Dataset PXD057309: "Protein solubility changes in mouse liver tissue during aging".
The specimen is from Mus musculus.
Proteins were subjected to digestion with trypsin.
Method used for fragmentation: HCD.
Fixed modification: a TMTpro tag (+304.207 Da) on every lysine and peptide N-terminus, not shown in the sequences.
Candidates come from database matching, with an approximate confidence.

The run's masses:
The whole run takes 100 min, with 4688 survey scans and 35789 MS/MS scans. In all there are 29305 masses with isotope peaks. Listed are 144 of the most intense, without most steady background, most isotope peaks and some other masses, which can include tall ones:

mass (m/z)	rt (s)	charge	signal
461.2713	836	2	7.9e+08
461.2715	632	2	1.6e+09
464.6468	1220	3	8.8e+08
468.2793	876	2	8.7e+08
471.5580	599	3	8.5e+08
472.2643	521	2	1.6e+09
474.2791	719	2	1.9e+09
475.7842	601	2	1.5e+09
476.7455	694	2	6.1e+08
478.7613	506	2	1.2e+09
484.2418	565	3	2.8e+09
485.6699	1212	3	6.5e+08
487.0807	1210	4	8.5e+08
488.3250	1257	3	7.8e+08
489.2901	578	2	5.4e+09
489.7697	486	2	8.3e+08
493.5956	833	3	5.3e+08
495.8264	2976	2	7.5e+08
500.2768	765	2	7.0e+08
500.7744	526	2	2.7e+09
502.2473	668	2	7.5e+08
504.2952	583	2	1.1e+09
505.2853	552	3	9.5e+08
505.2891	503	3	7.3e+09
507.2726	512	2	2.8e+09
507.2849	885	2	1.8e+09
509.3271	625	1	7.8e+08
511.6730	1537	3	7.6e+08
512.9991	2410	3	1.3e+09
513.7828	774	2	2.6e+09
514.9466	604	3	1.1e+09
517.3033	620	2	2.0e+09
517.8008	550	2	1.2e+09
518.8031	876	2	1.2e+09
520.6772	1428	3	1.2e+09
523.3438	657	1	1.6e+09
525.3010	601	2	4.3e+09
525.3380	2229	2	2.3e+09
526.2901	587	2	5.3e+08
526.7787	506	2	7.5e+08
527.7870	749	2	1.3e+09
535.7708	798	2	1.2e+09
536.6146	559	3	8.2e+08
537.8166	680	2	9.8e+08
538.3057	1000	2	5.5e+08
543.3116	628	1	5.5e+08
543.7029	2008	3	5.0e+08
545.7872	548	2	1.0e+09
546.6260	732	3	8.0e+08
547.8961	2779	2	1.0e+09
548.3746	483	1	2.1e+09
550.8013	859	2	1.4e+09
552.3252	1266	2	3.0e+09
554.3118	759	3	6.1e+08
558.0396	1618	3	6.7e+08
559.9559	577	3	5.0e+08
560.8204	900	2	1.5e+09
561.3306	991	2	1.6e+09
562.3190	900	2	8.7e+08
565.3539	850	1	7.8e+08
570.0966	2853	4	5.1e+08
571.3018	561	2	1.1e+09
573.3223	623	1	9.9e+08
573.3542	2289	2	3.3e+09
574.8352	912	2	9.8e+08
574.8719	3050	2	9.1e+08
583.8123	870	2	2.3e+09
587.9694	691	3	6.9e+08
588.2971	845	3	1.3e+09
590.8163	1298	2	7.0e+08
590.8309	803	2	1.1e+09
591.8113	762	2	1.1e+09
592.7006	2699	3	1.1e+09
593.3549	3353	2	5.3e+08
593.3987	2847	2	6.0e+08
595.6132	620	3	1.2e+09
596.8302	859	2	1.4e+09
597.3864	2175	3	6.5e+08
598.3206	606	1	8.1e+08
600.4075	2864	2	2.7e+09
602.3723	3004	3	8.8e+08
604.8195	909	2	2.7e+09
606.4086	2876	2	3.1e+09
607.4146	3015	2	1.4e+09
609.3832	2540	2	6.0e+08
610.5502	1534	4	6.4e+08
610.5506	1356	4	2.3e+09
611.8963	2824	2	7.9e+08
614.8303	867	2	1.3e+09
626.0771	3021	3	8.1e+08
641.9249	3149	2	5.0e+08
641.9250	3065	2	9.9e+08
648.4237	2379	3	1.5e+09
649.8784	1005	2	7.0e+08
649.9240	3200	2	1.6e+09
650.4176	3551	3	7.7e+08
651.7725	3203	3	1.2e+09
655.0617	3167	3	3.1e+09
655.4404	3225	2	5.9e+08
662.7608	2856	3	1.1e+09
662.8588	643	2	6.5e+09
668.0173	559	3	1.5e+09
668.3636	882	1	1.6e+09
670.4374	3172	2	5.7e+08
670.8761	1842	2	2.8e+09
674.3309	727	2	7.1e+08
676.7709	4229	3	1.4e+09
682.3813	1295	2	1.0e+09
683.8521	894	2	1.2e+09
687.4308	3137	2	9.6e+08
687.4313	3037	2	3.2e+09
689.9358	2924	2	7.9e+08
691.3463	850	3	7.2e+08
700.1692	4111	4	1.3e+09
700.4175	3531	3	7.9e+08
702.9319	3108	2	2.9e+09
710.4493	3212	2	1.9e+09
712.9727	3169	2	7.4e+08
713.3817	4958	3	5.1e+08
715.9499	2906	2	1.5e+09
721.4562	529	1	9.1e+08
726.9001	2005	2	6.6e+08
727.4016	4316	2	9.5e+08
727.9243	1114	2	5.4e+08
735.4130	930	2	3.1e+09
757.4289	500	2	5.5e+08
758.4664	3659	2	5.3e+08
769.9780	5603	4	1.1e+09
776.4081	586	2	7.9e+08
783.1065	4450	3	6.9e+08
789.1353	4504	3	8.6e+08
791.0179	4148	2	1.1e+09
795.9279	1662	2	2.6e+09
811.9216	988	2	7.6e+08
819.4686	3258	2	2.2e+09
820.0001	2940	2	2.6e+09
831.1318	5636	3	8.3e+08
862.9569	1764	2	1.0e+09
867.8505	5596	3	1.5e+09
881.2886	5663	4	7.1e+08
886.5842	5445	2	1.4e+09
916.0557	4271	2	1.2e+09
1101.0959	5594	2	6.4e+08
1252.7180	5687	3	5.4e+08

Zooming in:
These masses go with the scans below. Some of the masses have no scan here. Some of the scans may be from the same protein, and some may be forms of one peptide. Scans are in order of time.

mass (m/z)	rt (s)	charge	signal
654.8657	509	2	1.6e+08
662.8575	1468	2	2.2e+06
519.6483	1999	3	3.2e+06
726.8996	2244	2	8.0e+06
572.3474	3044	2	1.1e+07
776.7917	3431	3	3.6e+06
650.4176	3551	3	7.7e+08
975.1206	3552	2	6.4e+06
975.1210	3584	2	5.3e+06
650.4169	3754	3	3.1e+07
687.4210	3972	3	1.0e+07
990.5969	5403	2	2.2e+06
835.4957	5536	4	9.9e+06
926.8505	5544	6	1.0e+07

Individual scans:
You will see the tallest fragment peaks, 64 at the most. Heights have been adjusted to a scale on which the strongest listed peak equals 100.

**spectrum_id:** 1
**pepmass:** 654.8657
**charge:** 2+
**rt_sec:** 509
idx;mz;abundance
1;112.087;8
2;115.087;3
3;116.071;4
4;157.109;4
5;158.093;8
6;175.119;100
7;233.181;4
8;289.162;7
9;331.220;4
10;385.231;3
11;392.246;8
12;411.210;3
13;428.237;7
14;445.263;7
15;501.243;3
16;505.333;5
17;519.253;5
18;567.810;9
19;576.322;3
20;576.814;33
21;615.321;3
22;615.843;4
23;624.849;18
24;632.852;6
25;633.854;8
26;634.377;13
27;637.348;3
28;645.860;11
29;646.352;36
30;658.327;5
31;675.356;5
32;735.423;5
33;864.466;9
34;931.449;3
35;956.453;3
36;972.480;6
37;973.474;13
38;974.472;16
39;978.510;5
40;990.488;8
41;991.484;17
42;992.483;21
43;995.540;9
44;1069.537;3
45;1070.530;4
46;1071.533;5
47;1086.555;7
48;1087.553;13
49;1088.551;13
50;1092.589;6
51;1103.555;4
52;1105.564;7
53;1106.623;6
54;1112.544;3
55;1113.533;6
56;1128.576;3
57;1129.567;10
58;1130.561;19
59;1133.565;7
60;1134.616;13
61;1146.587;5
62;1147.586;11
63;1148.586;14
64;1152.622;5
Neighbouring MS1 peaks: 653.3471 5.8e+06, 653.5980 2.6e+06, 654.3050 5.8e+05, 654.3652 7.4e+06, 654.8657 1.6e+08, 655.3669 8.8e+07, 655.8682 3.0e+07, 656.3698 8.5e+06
Sequences that fit:
- SLETENRR: 99%
Source protein: Keratin, type I cytoskeletal 18 (Krt18, P05784) (or a close relative)
Marked peaks: 112.087 is immonium R-NH3, 157.109 is y1-H2O, 158.093 is y1-NH3, 175.119 is y1, 331.220 is y2, 392.246 is b1, 428.237 is y3-NH3, 445.263 is y3, 501.243 is int. TENR, 505.333 is b2, 567.810 is b7^2, 634.377 is b3, 645.860 is precursor-H2O^2, 646.352 is precursor-NH3^2, 658.327 is y5-NH3, 675.356 is y5, 735.423 is b4, 864.466 is b5, 978.510 is b6, 1106.623 is a7, 1134.616 is b7

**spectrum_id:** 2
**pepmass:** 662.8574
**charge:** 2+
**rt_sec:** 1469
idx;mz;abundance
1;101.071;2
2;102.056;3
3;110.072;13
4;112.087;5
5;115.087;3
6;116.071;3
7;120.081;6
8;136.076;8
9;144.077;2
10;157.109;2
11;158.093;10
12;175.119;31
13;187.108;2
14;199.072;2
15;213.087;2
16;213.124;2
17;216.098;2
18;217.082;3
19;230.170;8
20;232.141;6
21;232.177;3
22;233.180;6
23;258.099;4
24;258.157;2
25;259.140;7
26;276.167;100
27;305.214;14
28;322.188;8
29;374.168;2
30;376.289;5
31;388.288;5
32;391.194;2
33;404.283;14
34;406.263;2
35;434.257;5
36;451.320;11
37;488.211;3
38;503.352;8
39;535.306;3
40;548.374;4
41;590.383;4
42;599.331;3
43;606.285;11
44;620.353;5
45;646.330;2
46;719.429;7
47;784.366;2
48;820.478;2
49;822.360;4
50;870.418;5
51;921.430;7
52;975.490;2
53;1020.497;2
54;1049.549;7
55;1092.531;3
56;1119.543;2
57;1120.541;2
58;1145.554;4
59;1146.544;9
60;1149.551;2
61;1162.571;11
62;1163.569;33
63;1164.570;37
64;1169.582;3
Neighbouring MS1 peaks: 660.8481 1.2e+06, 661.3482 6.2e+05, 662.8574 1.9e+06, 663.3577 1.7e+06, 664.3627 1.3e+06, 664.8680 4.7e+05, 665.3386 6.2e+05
Sequences that fit:
- VVSETNDTR: 99%
Source protein: Keratin, type I cytoskeletal 18 (Krt18, P05784) (or a close relative)
Marked peaks: 102.056 is immonium E, 112.087 is immonium R-NH3, 157.109 is y1-H2O, 158.093 is y1-NH3, 175.119 is y1, 187.108 is int. VS, 199.072 is int. SE-H2O, 216.098 is int. TN, 217.082 is int. SE, 258.157 is y2-H2O, 259.140 is y2-NH3, 276.167 is y2, 305.214 is whole tag, 374.168 is y3-NH3, 376.289 is a1, 391.194 is y3, 404.283 is b1, 488.211 is y4-NH3, 503.352 is b2, 590.383 is b3, 606.285 is y5, 719.429 is b4, 820.478 is b5, 822.360 is y7, 921.430 is y8, 1049.549 is b7

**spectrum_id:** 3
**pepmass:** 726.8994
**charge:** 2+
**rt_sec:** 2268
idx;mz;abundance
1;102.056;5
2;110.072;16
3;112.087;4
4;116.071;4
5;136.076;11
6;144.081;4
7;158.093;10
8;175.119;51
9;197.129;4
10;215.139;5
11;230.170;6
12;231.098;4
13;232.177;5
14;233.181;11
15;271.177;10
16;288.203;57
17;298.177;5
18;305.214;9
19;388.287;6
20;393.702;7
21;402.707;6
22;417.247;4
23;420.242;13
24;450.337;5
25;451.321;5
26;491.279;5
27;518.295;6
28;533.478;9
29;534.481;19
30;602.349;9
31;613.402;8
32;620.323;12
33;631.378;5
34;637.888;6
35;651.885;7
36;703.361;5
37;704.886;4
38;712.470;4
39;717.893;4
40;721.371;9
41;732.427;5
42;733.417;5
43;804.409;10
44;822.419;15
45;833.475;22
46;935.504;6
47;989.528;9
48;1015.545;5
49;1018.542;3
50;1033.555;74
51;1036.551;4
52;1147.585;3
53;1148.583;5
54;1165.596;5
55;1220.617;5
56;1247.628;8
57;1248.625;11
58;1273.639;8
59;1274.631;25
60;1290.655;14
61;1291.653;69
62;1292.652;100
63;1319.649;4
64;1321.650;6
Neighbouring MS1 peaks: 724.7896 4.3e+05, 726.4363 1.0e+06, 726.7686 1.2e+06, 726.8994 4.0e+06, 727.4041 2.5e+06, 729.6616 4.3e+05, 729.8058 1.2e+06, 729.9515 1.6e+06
Sequences that fit:
- DAETTLTELR: 99%
Source protein: Keratin, type I cytoskeletal 18 (Krt18, P05784) (or a close relative)
Marked peaks: 102.056 is immonium E, 112.087 is immonium R-NH3, 158.093 is y1-NH3, 175.119 is y1, 197.129 is int. TL-H2O, 215.139 is int. TL, 231.098 is int. ET, 271.177 is y2-NH3, 288.203 is y2, 305.214 is whole tag, 417.247 is y3, 420.242 is b1, 491.279 is b2, 518.295 is y4, 620.323 is b3, 631.378 is y5, 703.361 is b4-H2O, 717.893 is precursor-H2O^2, 721.371 is b4, 732.427 is y6, 804.409 is b5-H2O, 822.419 is b5, 833.475 is y7, 935.504 is b6, 1015.545 is y9-H2O, 1018.542 is b7-H2O, 1033.555 is y9, 1036.551 is b7, 1147.585 is b8-H2O, 1148.583 is b8-H2O M+1, 1165.596 is b8

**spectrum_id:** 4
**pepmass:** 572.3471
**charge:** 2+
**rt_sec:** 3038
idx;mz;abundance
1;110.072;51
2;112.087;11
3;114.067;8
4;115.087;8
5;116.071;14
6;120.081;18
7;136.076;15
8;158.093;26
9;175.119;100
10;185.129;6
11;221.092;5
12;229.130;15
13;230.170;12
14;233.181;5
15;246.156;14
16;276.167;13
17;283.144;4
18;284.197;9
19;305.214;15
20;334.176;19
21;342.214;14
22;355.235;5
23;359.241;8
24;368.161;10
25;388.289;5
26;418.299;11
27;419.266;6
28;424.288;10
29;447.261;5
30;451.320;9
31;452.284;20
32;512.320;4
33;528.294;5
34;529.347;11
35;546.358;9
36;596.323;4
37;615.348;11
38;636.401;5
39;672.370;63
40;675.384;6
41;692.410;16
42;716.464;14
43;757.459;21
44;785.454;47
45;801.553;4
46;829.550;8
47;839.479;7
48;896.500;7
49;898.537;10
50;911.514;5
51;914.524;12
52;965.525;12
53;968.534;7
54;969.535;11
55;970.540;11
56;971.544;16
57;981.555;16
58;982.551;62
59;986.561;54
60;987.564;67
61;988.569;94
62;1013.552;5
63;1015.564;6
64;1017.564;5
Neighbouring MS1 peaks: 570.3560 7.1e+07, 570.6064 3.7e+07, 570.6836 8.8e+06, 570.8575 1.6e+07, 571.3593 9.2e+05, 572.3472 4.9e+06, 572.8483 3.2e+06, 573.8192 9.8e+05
Sequences that fit:
- FYGLLAR: 99%
Source protein: Glycerate kinase (Glyctk, Q8QZY2)
Marked peaks: 112.087 is immonium R-NH3, 120.081 is immonium F, 136.076 is immonium Y, 158.093 is y1-NH3, 175.119 is y1, 229.130 is y2-NH3, 246.156 is y2, 284.197 is int. GLL, 305.214 is whole tag, 334.176 is int. YGL, 342.214 is y3-NH3, 355.235 is int. GLLA, 359.241 is y3, 424.288 is a1, 447.261 is int. YGLL, 452.284 is b1, 512.320 is y5-NH3, 529.347 is y5, 615.348 is b2, 672.370 is b3, 675.384 is y6-NH3, 692.410 is y6, 757.459 is a4, 785.454 is b4, 898.537 is b5

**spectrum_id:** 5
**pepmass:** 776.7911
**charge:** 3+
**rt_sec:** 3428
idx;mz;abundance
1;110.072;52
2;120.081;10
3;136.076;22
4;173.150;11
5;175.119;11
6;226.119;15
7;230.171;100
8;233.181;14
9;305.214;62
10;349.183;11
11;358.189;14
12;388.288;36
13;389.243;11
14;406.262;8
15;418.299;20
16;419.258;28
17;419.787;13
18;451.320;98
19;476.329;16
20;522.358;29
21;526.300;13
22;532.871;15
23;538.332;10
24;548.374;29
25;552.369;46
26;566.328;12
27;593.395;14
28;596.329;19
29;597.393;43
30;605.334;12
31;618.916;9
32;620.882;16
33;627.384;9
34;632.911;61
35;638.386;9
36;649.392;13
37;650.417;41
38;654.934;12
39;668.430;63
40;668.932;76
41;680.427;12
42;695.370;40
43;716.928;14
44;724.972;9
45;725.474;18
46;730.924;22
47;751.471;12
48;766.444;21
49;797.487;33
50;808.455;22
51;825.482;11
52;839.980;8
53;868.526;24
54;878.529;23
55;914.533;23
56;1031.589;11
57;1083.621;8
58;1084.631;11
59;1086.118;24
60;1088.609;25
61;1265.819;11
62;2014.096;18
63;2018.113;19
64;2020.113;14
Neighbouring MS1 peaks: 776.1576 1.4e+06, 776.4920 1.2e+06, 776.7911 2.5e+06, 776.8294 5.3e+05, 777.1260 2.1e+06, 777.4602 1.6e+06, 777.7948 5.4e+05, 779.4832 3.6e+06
Sequences that fit:
- NFELKGYAFGAAK: 99%
Source protein: Beta-ureidopropionase (Upb1, Q8VC97)
Marked peaks: 120.081 is immonium F, 136.076 is immonium Y, 305.214 is whole tag, 419.258 is b1, 451.320 is y1, 522.358 is y2, 538.332 is a2, 566.328 is b2, 593.395 is y3, 620.882 is b5^2, 649.392 is b6^2, 650.417 is y4, 695.370 is b3, 730.924 is b7^2, 766.444 is b8^2, 797.487 is y5, 808.455 is b4, 839.980 is b9^2, 868.526 is y6, 1031.589 is y7, 1088.609 is y8

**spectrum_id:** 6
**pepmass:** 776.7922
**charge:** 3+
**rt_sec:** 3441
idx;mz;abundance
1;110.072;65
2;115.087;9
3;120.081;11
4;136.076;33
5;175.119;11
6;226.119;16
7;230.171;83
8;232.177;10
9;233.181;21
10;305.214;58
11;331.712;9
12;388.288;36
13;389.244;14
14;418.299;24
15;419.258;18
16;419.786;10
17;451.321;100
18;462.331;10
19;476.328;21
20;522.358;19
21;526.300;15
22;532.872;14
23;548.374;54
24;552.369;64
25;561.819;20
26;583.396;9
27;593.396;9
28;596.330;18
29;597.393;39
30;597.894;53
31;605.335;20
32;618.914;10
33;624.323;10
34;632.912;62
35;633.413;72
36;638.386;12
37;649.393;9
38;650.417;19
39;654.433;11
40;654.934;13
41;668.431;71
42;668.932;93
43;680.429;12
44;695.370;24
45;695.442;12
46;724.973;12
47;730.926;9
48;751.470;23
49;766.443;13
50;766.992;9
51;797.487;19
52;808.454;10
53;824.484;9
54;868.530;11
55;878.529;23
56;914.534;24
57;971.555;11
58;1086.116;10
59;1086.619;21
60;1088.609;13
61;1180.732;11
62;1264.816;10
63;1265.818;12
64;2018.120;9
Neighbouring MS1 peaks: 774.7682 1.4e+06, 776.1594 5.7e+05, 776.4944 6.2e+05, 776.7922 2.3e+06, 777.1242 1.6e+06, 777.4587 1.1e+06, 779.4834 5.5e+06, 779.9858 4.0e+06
The same precursor as scan 5 and at about the same time. Shared peaks include that scan's b8^2, y1, y2, y3, y4, y5, y6 and y8.
Sequences that fit:
- NFELKGYAFGAAK: 99%
Source protein: Beta-ureidopropionase (Upb1, Q8VC97)
Marked peaks: 120.081 is immonium F, 136.076 is immonium Y, 305.214 is whole tag, 419.258 is b1, 451.321 is y1, 522.358 is y2, 593.396 is y3, 649.393 is b6^2, 650.417 is y4, 695.370 is b3, 730.926 is b7^2, 766.443 is b8^2, 797.487 is y5, 808.454 is b4, 868.530 is y6, 1088.609 is y8

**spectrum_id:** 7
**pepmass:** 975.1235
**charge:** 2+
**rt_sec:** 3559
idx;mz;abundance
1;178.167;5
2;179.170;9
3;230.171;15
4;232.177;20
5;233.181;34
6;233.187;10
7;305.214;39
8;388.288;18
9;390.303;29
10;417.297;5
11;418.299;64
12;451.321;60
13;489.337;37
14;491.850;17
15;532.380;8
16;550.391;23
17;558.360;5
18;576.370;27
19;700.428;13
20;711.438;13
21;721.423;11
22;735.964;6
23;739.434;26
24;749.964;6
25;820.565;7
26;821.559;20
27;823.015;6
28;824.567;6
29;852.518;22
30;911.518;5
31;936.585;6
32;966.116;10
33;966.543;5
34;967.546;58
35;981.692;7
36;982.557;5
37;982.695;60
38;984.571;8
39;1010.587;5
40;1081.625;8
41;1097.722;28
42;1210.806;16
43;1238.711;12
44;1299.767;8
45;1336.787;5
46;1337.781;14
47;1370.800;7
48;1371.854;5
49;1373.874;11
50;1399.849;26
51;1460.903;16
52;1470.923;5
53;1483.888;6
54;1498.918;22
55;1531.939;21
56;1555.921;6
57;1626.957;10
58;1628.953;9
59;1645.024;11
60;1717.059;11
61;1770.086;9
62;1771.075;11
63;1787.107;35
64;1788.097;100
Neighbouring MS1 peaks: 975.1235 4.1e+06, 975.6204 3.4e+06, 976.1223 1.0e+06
Sequences that fit:
- LASYLDKVK: 99%
Source protein: Keratin, type I cytoskeletal 18 (Krt18, P05784) (or a close relative)
Marked peaks: 305.214 is whole tag, 390.303 is a1, 418.299 is b1, 451.321 is y1, 489.337 is b2, 532.380 is y2-H2O, 550.391 is y2, 558.360 is b3-H2O, 576.370 is b3, 700.428 is b7^2, 711.438 is a4, 721.423 is b4-H2O, 739.434 is b4, 749.964 is b8^2, 852.518 is b5, 966.116 is precursor-H2O^2, 967.546 is b6, 982.695 is y3, 1097.722 is y4, 1210.806 is y5, 1371.854 is a7, 1373.874 is y6, 1399.849 is b7, 1460.903 is y7, 1470.923 is a8, 1498.918 is b8, 1531.939 is y8

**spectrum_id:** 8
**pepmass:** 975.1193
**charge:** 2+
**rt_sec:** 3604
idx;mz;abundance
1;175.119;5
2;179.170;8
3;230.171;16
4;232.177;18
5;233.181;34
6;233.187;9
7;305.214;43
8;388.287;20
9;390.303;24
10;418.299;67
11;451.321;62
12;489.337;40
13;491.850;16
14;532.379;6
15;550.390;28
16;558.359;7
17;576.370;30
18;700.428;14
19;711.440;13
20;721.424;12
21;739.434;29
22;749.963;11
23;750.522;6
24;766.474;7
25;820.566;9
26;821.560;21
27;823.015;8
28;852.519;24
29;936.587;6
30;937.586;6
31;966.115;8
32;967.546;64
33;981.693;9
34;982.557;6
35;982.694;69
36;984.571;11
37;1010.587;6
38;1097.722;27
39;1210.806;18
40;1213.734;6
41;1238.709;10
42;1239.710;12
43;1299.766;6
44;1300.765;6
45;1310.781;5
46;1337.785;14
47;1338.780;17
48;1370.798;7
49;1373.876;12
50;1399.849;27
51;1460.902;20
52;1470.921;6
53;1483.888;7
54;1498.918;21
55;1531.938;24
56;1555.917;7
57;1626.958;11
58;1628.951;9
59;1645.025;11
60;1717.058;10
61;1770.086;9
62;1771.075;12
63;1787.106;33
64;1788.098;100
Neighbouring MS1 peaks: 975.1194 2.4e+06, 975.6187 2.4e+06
Same precursor as scan 7. The peaks in common include scan 7's y1, y2, y3, y4, y5, y6, y7 and y8.
Sequences that fit:
- LASYLDKVK: 99%
Source protein: Keratin, type I cytoskeletal 18 (Krt18, P05784) (or a close relative)
Marked peaks: 305.214 is whole tag, 390.303 is a1, 418.299 is b1, 451.321 is y1, 489.337 is b2, 532.379 is y2-H2O, 550.390 is y2, 558.359 is b3-H2O, 576.370 is b3, 700.428 is b7^2, 711.440 is a4, 721.424 is b4-H2O, 739.434 is b4, 749.963 is b8^2, 766.474 is y8^2, 852.519 is b5, 966.115 is precursor-H2O^2, 967.546 is b6, 982.694 is y3, 1097.722 is y4, 1210.806 is y5, 1373.876 is y6, 1399.849 is b7, 1460.902 is y7, 1470.921 is a8, 1498.918 is b8, 1531.938 is y8

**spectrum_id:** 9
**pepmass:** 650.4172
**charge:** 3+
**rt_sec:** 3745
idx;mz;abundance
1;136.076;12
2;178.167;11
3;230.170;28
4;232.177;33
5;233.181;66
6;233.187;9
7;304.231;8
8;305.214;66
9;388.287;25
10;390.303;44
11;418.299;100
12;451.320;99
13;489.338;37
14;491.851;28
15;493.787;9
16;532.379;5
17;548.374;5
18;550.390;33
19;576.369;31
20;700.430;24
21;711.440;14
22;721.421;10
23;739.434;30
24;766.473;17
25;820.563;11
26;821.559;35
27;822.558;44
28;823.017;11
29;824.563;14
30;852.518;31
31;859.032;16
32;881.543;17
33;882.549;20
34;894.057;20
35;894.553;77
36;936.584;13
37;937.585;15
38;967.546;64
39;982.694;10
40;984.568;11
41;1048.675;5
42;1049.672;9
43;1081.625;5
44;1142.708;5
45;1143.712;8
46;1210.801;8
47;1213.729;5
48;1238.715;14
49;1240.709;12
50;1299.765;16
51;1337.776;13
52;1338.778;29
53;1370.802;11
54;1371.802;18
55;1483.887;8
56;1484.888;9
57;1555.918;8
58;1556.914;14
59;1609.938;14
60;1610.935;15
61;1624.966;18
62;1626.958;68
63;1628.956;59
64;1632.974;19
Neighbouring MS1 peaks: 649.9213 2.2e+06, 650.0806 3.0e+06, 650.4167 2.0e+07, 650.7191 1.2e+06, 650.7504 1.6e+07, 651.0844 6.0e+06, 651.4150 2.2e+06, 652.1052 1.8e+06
Same neutral mass as scan 7, at another charge, but 3 min later. Shared peaks include that scan's b4, b5, b6, b7^2, y1, y2, y3 and y5.
Sequences that fit:
- LASYLDKVK: 99%
Source protein: Keratin, type I cytoskeletal 18 (Krt18, P05784) (or a close relative)
Marked peaks: 136.076 is immonium Y, 305.214 is whole tag, 390.303 is a1, 418.299 is b1, 451.320 is y1, 489.338 is b2, 491.851 is y3^2, 532.379 is y2-H2O, 548.374 is a3, 550.390 is y2, 576.369 is b3, 700.430 is b7^2, 711.440 is a4, 721.421 is b4-H2O, 739.434 is b4, 766.473 is y8^2, 852.518 is b5, 967.546 is b6, 982.694 is y3, 1210.801 is y5

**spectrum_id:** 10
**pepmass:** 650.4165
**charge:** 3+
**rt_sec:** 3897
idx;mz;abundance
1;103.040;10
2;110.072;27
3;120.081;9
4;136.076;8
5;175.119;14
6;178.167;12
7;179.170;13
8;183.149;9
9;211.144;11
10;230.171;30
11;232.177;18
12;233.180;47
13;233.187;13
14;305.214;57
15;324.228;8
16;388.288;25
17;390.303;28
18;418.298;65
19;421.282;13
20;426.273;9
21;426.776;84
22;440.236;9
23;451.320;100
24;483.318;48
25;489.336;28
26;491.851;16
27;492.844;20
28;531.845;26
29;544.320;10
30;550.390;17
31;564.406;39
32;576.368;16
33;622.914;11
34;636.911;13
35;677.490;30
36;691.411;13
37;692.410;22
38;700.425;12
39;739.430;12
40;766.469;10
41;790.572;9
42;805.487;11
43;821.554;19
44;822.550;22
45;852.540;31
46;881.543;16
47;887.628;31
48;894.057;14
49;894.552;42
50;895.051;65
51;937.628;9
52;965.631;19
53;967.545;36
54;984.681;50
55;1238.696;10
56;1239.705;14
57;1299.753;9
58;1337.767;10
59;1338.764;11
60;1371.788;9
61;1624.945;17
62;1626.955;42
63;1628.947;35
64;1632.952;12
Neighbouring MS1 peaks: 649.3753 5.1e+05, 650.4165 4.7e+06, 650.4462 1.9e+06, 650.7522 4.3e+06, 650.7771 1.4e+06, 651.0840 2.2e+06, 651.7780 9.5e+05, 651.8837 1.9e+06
Same precursor as scan 9, but 3 min later. Shared peaks include that scan's b3, b4, b6, b7^2, y1, y2, y3^2 and y8^2.
Sequences that fit:
- LASYLDKVK: 99%
Source protein: Keratin, type I cytoskeletal 18 (Krt18, P05784) (or a close relative)
Marked peaks: 136.076 is immonium Y, 305.214 is whole tag, 390.303 is a1, 418.298 is b1, 451.320 is y1, 489.336 is b2, 491.851 is y3^2, 550.390 is y2, 576.368 is b3, 700.425 is b7^2, 739.430 is b4, 766.469 is y8^2, 967.545 is b6
Further peaks fit a co-eluting peptide: KDLPPLLLK, charge 3, m/z 650.44; its peaks: 564.406 is y2, 677.490 is y3, 790.572 is y4, 852.540 is b2, 887.628 is y5, 965.631 is b3, 984.681 is y6

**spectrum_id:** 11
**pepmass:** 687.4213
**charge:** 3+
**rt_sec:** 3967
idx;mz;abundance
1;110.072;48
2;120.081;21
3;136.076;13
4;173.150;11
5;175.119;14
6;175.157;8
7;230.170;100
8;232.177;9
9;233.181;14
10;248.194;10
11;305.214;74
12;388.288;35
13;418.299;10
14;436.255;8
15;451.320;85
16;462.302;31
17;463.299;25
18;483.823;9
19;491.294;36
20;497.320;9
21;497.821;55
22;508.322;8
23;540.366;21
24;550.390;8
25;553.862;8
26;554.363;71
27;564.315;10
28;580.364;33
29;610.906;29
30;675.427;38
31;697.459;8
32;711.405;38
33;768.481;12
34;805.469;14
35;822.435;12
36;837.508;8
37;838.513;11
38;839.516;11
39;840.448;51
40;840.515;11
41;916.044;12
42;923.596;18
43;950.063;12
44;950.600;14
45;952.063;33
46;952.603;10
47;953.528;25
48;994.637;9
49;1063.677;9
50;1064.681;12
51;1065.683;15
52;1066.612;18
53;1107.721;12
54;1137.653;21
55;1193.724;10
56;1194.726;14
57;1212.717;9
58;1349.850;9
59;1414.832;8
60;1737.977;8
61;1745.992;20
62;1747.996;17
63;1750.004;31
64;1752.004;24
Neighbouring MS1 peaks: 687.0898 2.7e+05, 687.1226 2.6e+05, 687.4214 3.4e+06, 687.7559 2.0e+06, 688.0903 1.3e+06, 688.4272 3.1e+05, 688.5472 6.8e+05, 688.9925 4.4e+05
Sequences that fit:
- WKALIEMEK: 99%
Source protein: Non-POU domain-containing octamer-binding protein (Nono, Q99K48)
Marked peaks: 305.214 is whole tag, 451.320 is y1, 462.302 is b2^2, 463.299 is a1, 491.294 is b1, 497.821 is b3^2, 554.363 is b4^2, 580.364 is y2, 610.906 is b5^2, 675.427 is b6^2, 711.405 is y3, 805.469 is b8^2, 822.435 is y4-H2O, 840.448 is y4, 923.596 is b2, 953.528 is y5, 994.637 is b3, 1066.612 is y6, 1107.721 is b4, 1137.653 is y7, 1349.850 is b6

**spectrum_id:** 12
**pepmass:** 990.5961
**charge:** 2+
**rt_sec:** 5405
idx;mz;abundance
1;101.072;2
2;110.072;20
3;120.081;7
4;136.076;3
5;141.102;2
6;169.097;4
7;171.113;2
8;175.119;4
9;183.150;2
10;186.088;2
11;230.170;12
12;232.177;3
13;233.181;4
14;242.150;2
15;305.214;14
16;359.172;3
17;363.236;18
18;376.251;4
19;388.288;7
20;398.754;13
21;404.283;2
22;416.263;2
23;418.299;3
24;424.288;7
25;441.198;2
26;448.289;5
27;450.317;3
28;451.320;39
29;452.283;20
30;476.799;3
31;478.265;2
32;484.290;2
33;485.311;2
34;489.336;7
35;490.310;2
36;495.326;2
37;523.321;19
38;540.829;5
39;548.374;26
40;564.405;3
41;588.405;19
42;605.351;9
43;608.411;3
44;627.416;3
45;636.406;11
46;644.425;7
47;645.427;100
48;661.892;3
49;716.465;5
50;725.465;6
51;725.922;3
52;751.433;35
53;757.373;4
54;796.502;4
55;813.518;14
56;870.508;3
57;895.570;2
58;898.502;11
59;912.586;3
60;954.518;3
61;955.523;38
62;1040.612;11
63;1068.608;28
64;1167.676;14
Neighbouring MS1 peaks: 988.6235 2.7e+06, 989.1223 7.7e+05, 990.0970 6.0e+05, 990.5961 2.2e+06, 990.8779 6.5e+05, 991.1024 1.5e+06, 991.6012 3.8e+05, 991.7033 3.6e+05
Sequences that fit:
- FALDFGLVPAPPK: 99%
Source protein: Trans-L-3-hydroxyproline dehydratase (L3hypdh, Q9CXA2)
Marked peaks: 120.081 is immonium F, 141.102 is int. PA-CO, 169.097 is int. PA, 171.113 is int. GL, 305.214 is whole tag, 424.288 is a1, 451.320 is y1, 452.283 is b1, 495.326 is a2, 523.321 is b2, 548.374 is y2, 608.411 is a3, 627.416 is y3-H2O, 636.406 is b3, 645.427 is y3, 716.465 is y4, 751.433 is b4, 813.518 is y5, 870.508 is a5, 898.502 is b5, 912.586 is y6, 955.523 is b6, 1040.612 is a7, 1068.608 is b7, 1167.676 is b8

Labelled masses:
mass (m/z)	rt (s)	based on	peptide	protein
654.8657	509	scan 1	SLETENRR	Krt18 (or a close relative)
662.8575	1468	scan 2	VVSETNDTR	Krt18 (or a close relative)
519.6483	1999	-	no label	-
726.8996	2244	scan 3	DAETTLTELR	Krt18 (or a close relative)
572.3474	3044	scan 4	FYGLLAR	Glyctk
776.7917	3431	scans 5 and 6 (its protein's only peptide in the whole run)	NFELKGYAFGAAK	Upb1 (rests on one peptide)
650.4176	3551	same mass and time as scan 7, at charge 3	LASYLDKVK	Krt18 (or a close relative)
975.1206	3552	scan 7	LASYLDKVK	Krt18 (or a close relative)
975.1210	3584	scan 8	LASYLDKVK	Krt18 (or a close relative)
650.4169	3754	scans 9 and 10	LASYLDKVK	Krt18 (or a close relative)
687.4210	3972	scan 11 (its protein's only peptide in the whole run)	WKALIEMEK	Nono (rests on one peptide)
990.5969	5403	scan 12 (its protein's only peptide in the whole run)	FALDFGLVPAPPK	L3hypdh (rests on one peptide)
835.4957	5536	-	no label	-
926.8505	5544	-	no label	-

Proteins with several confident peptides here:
- Scans 1, 2, 3, 7, 8, 9 and 10: 4 peptides of Keratin, type I cytoskeletal 18 (Krt18, P05784). These scans cover residues 83-99, 284-293 and 411-419 of its 423 residues.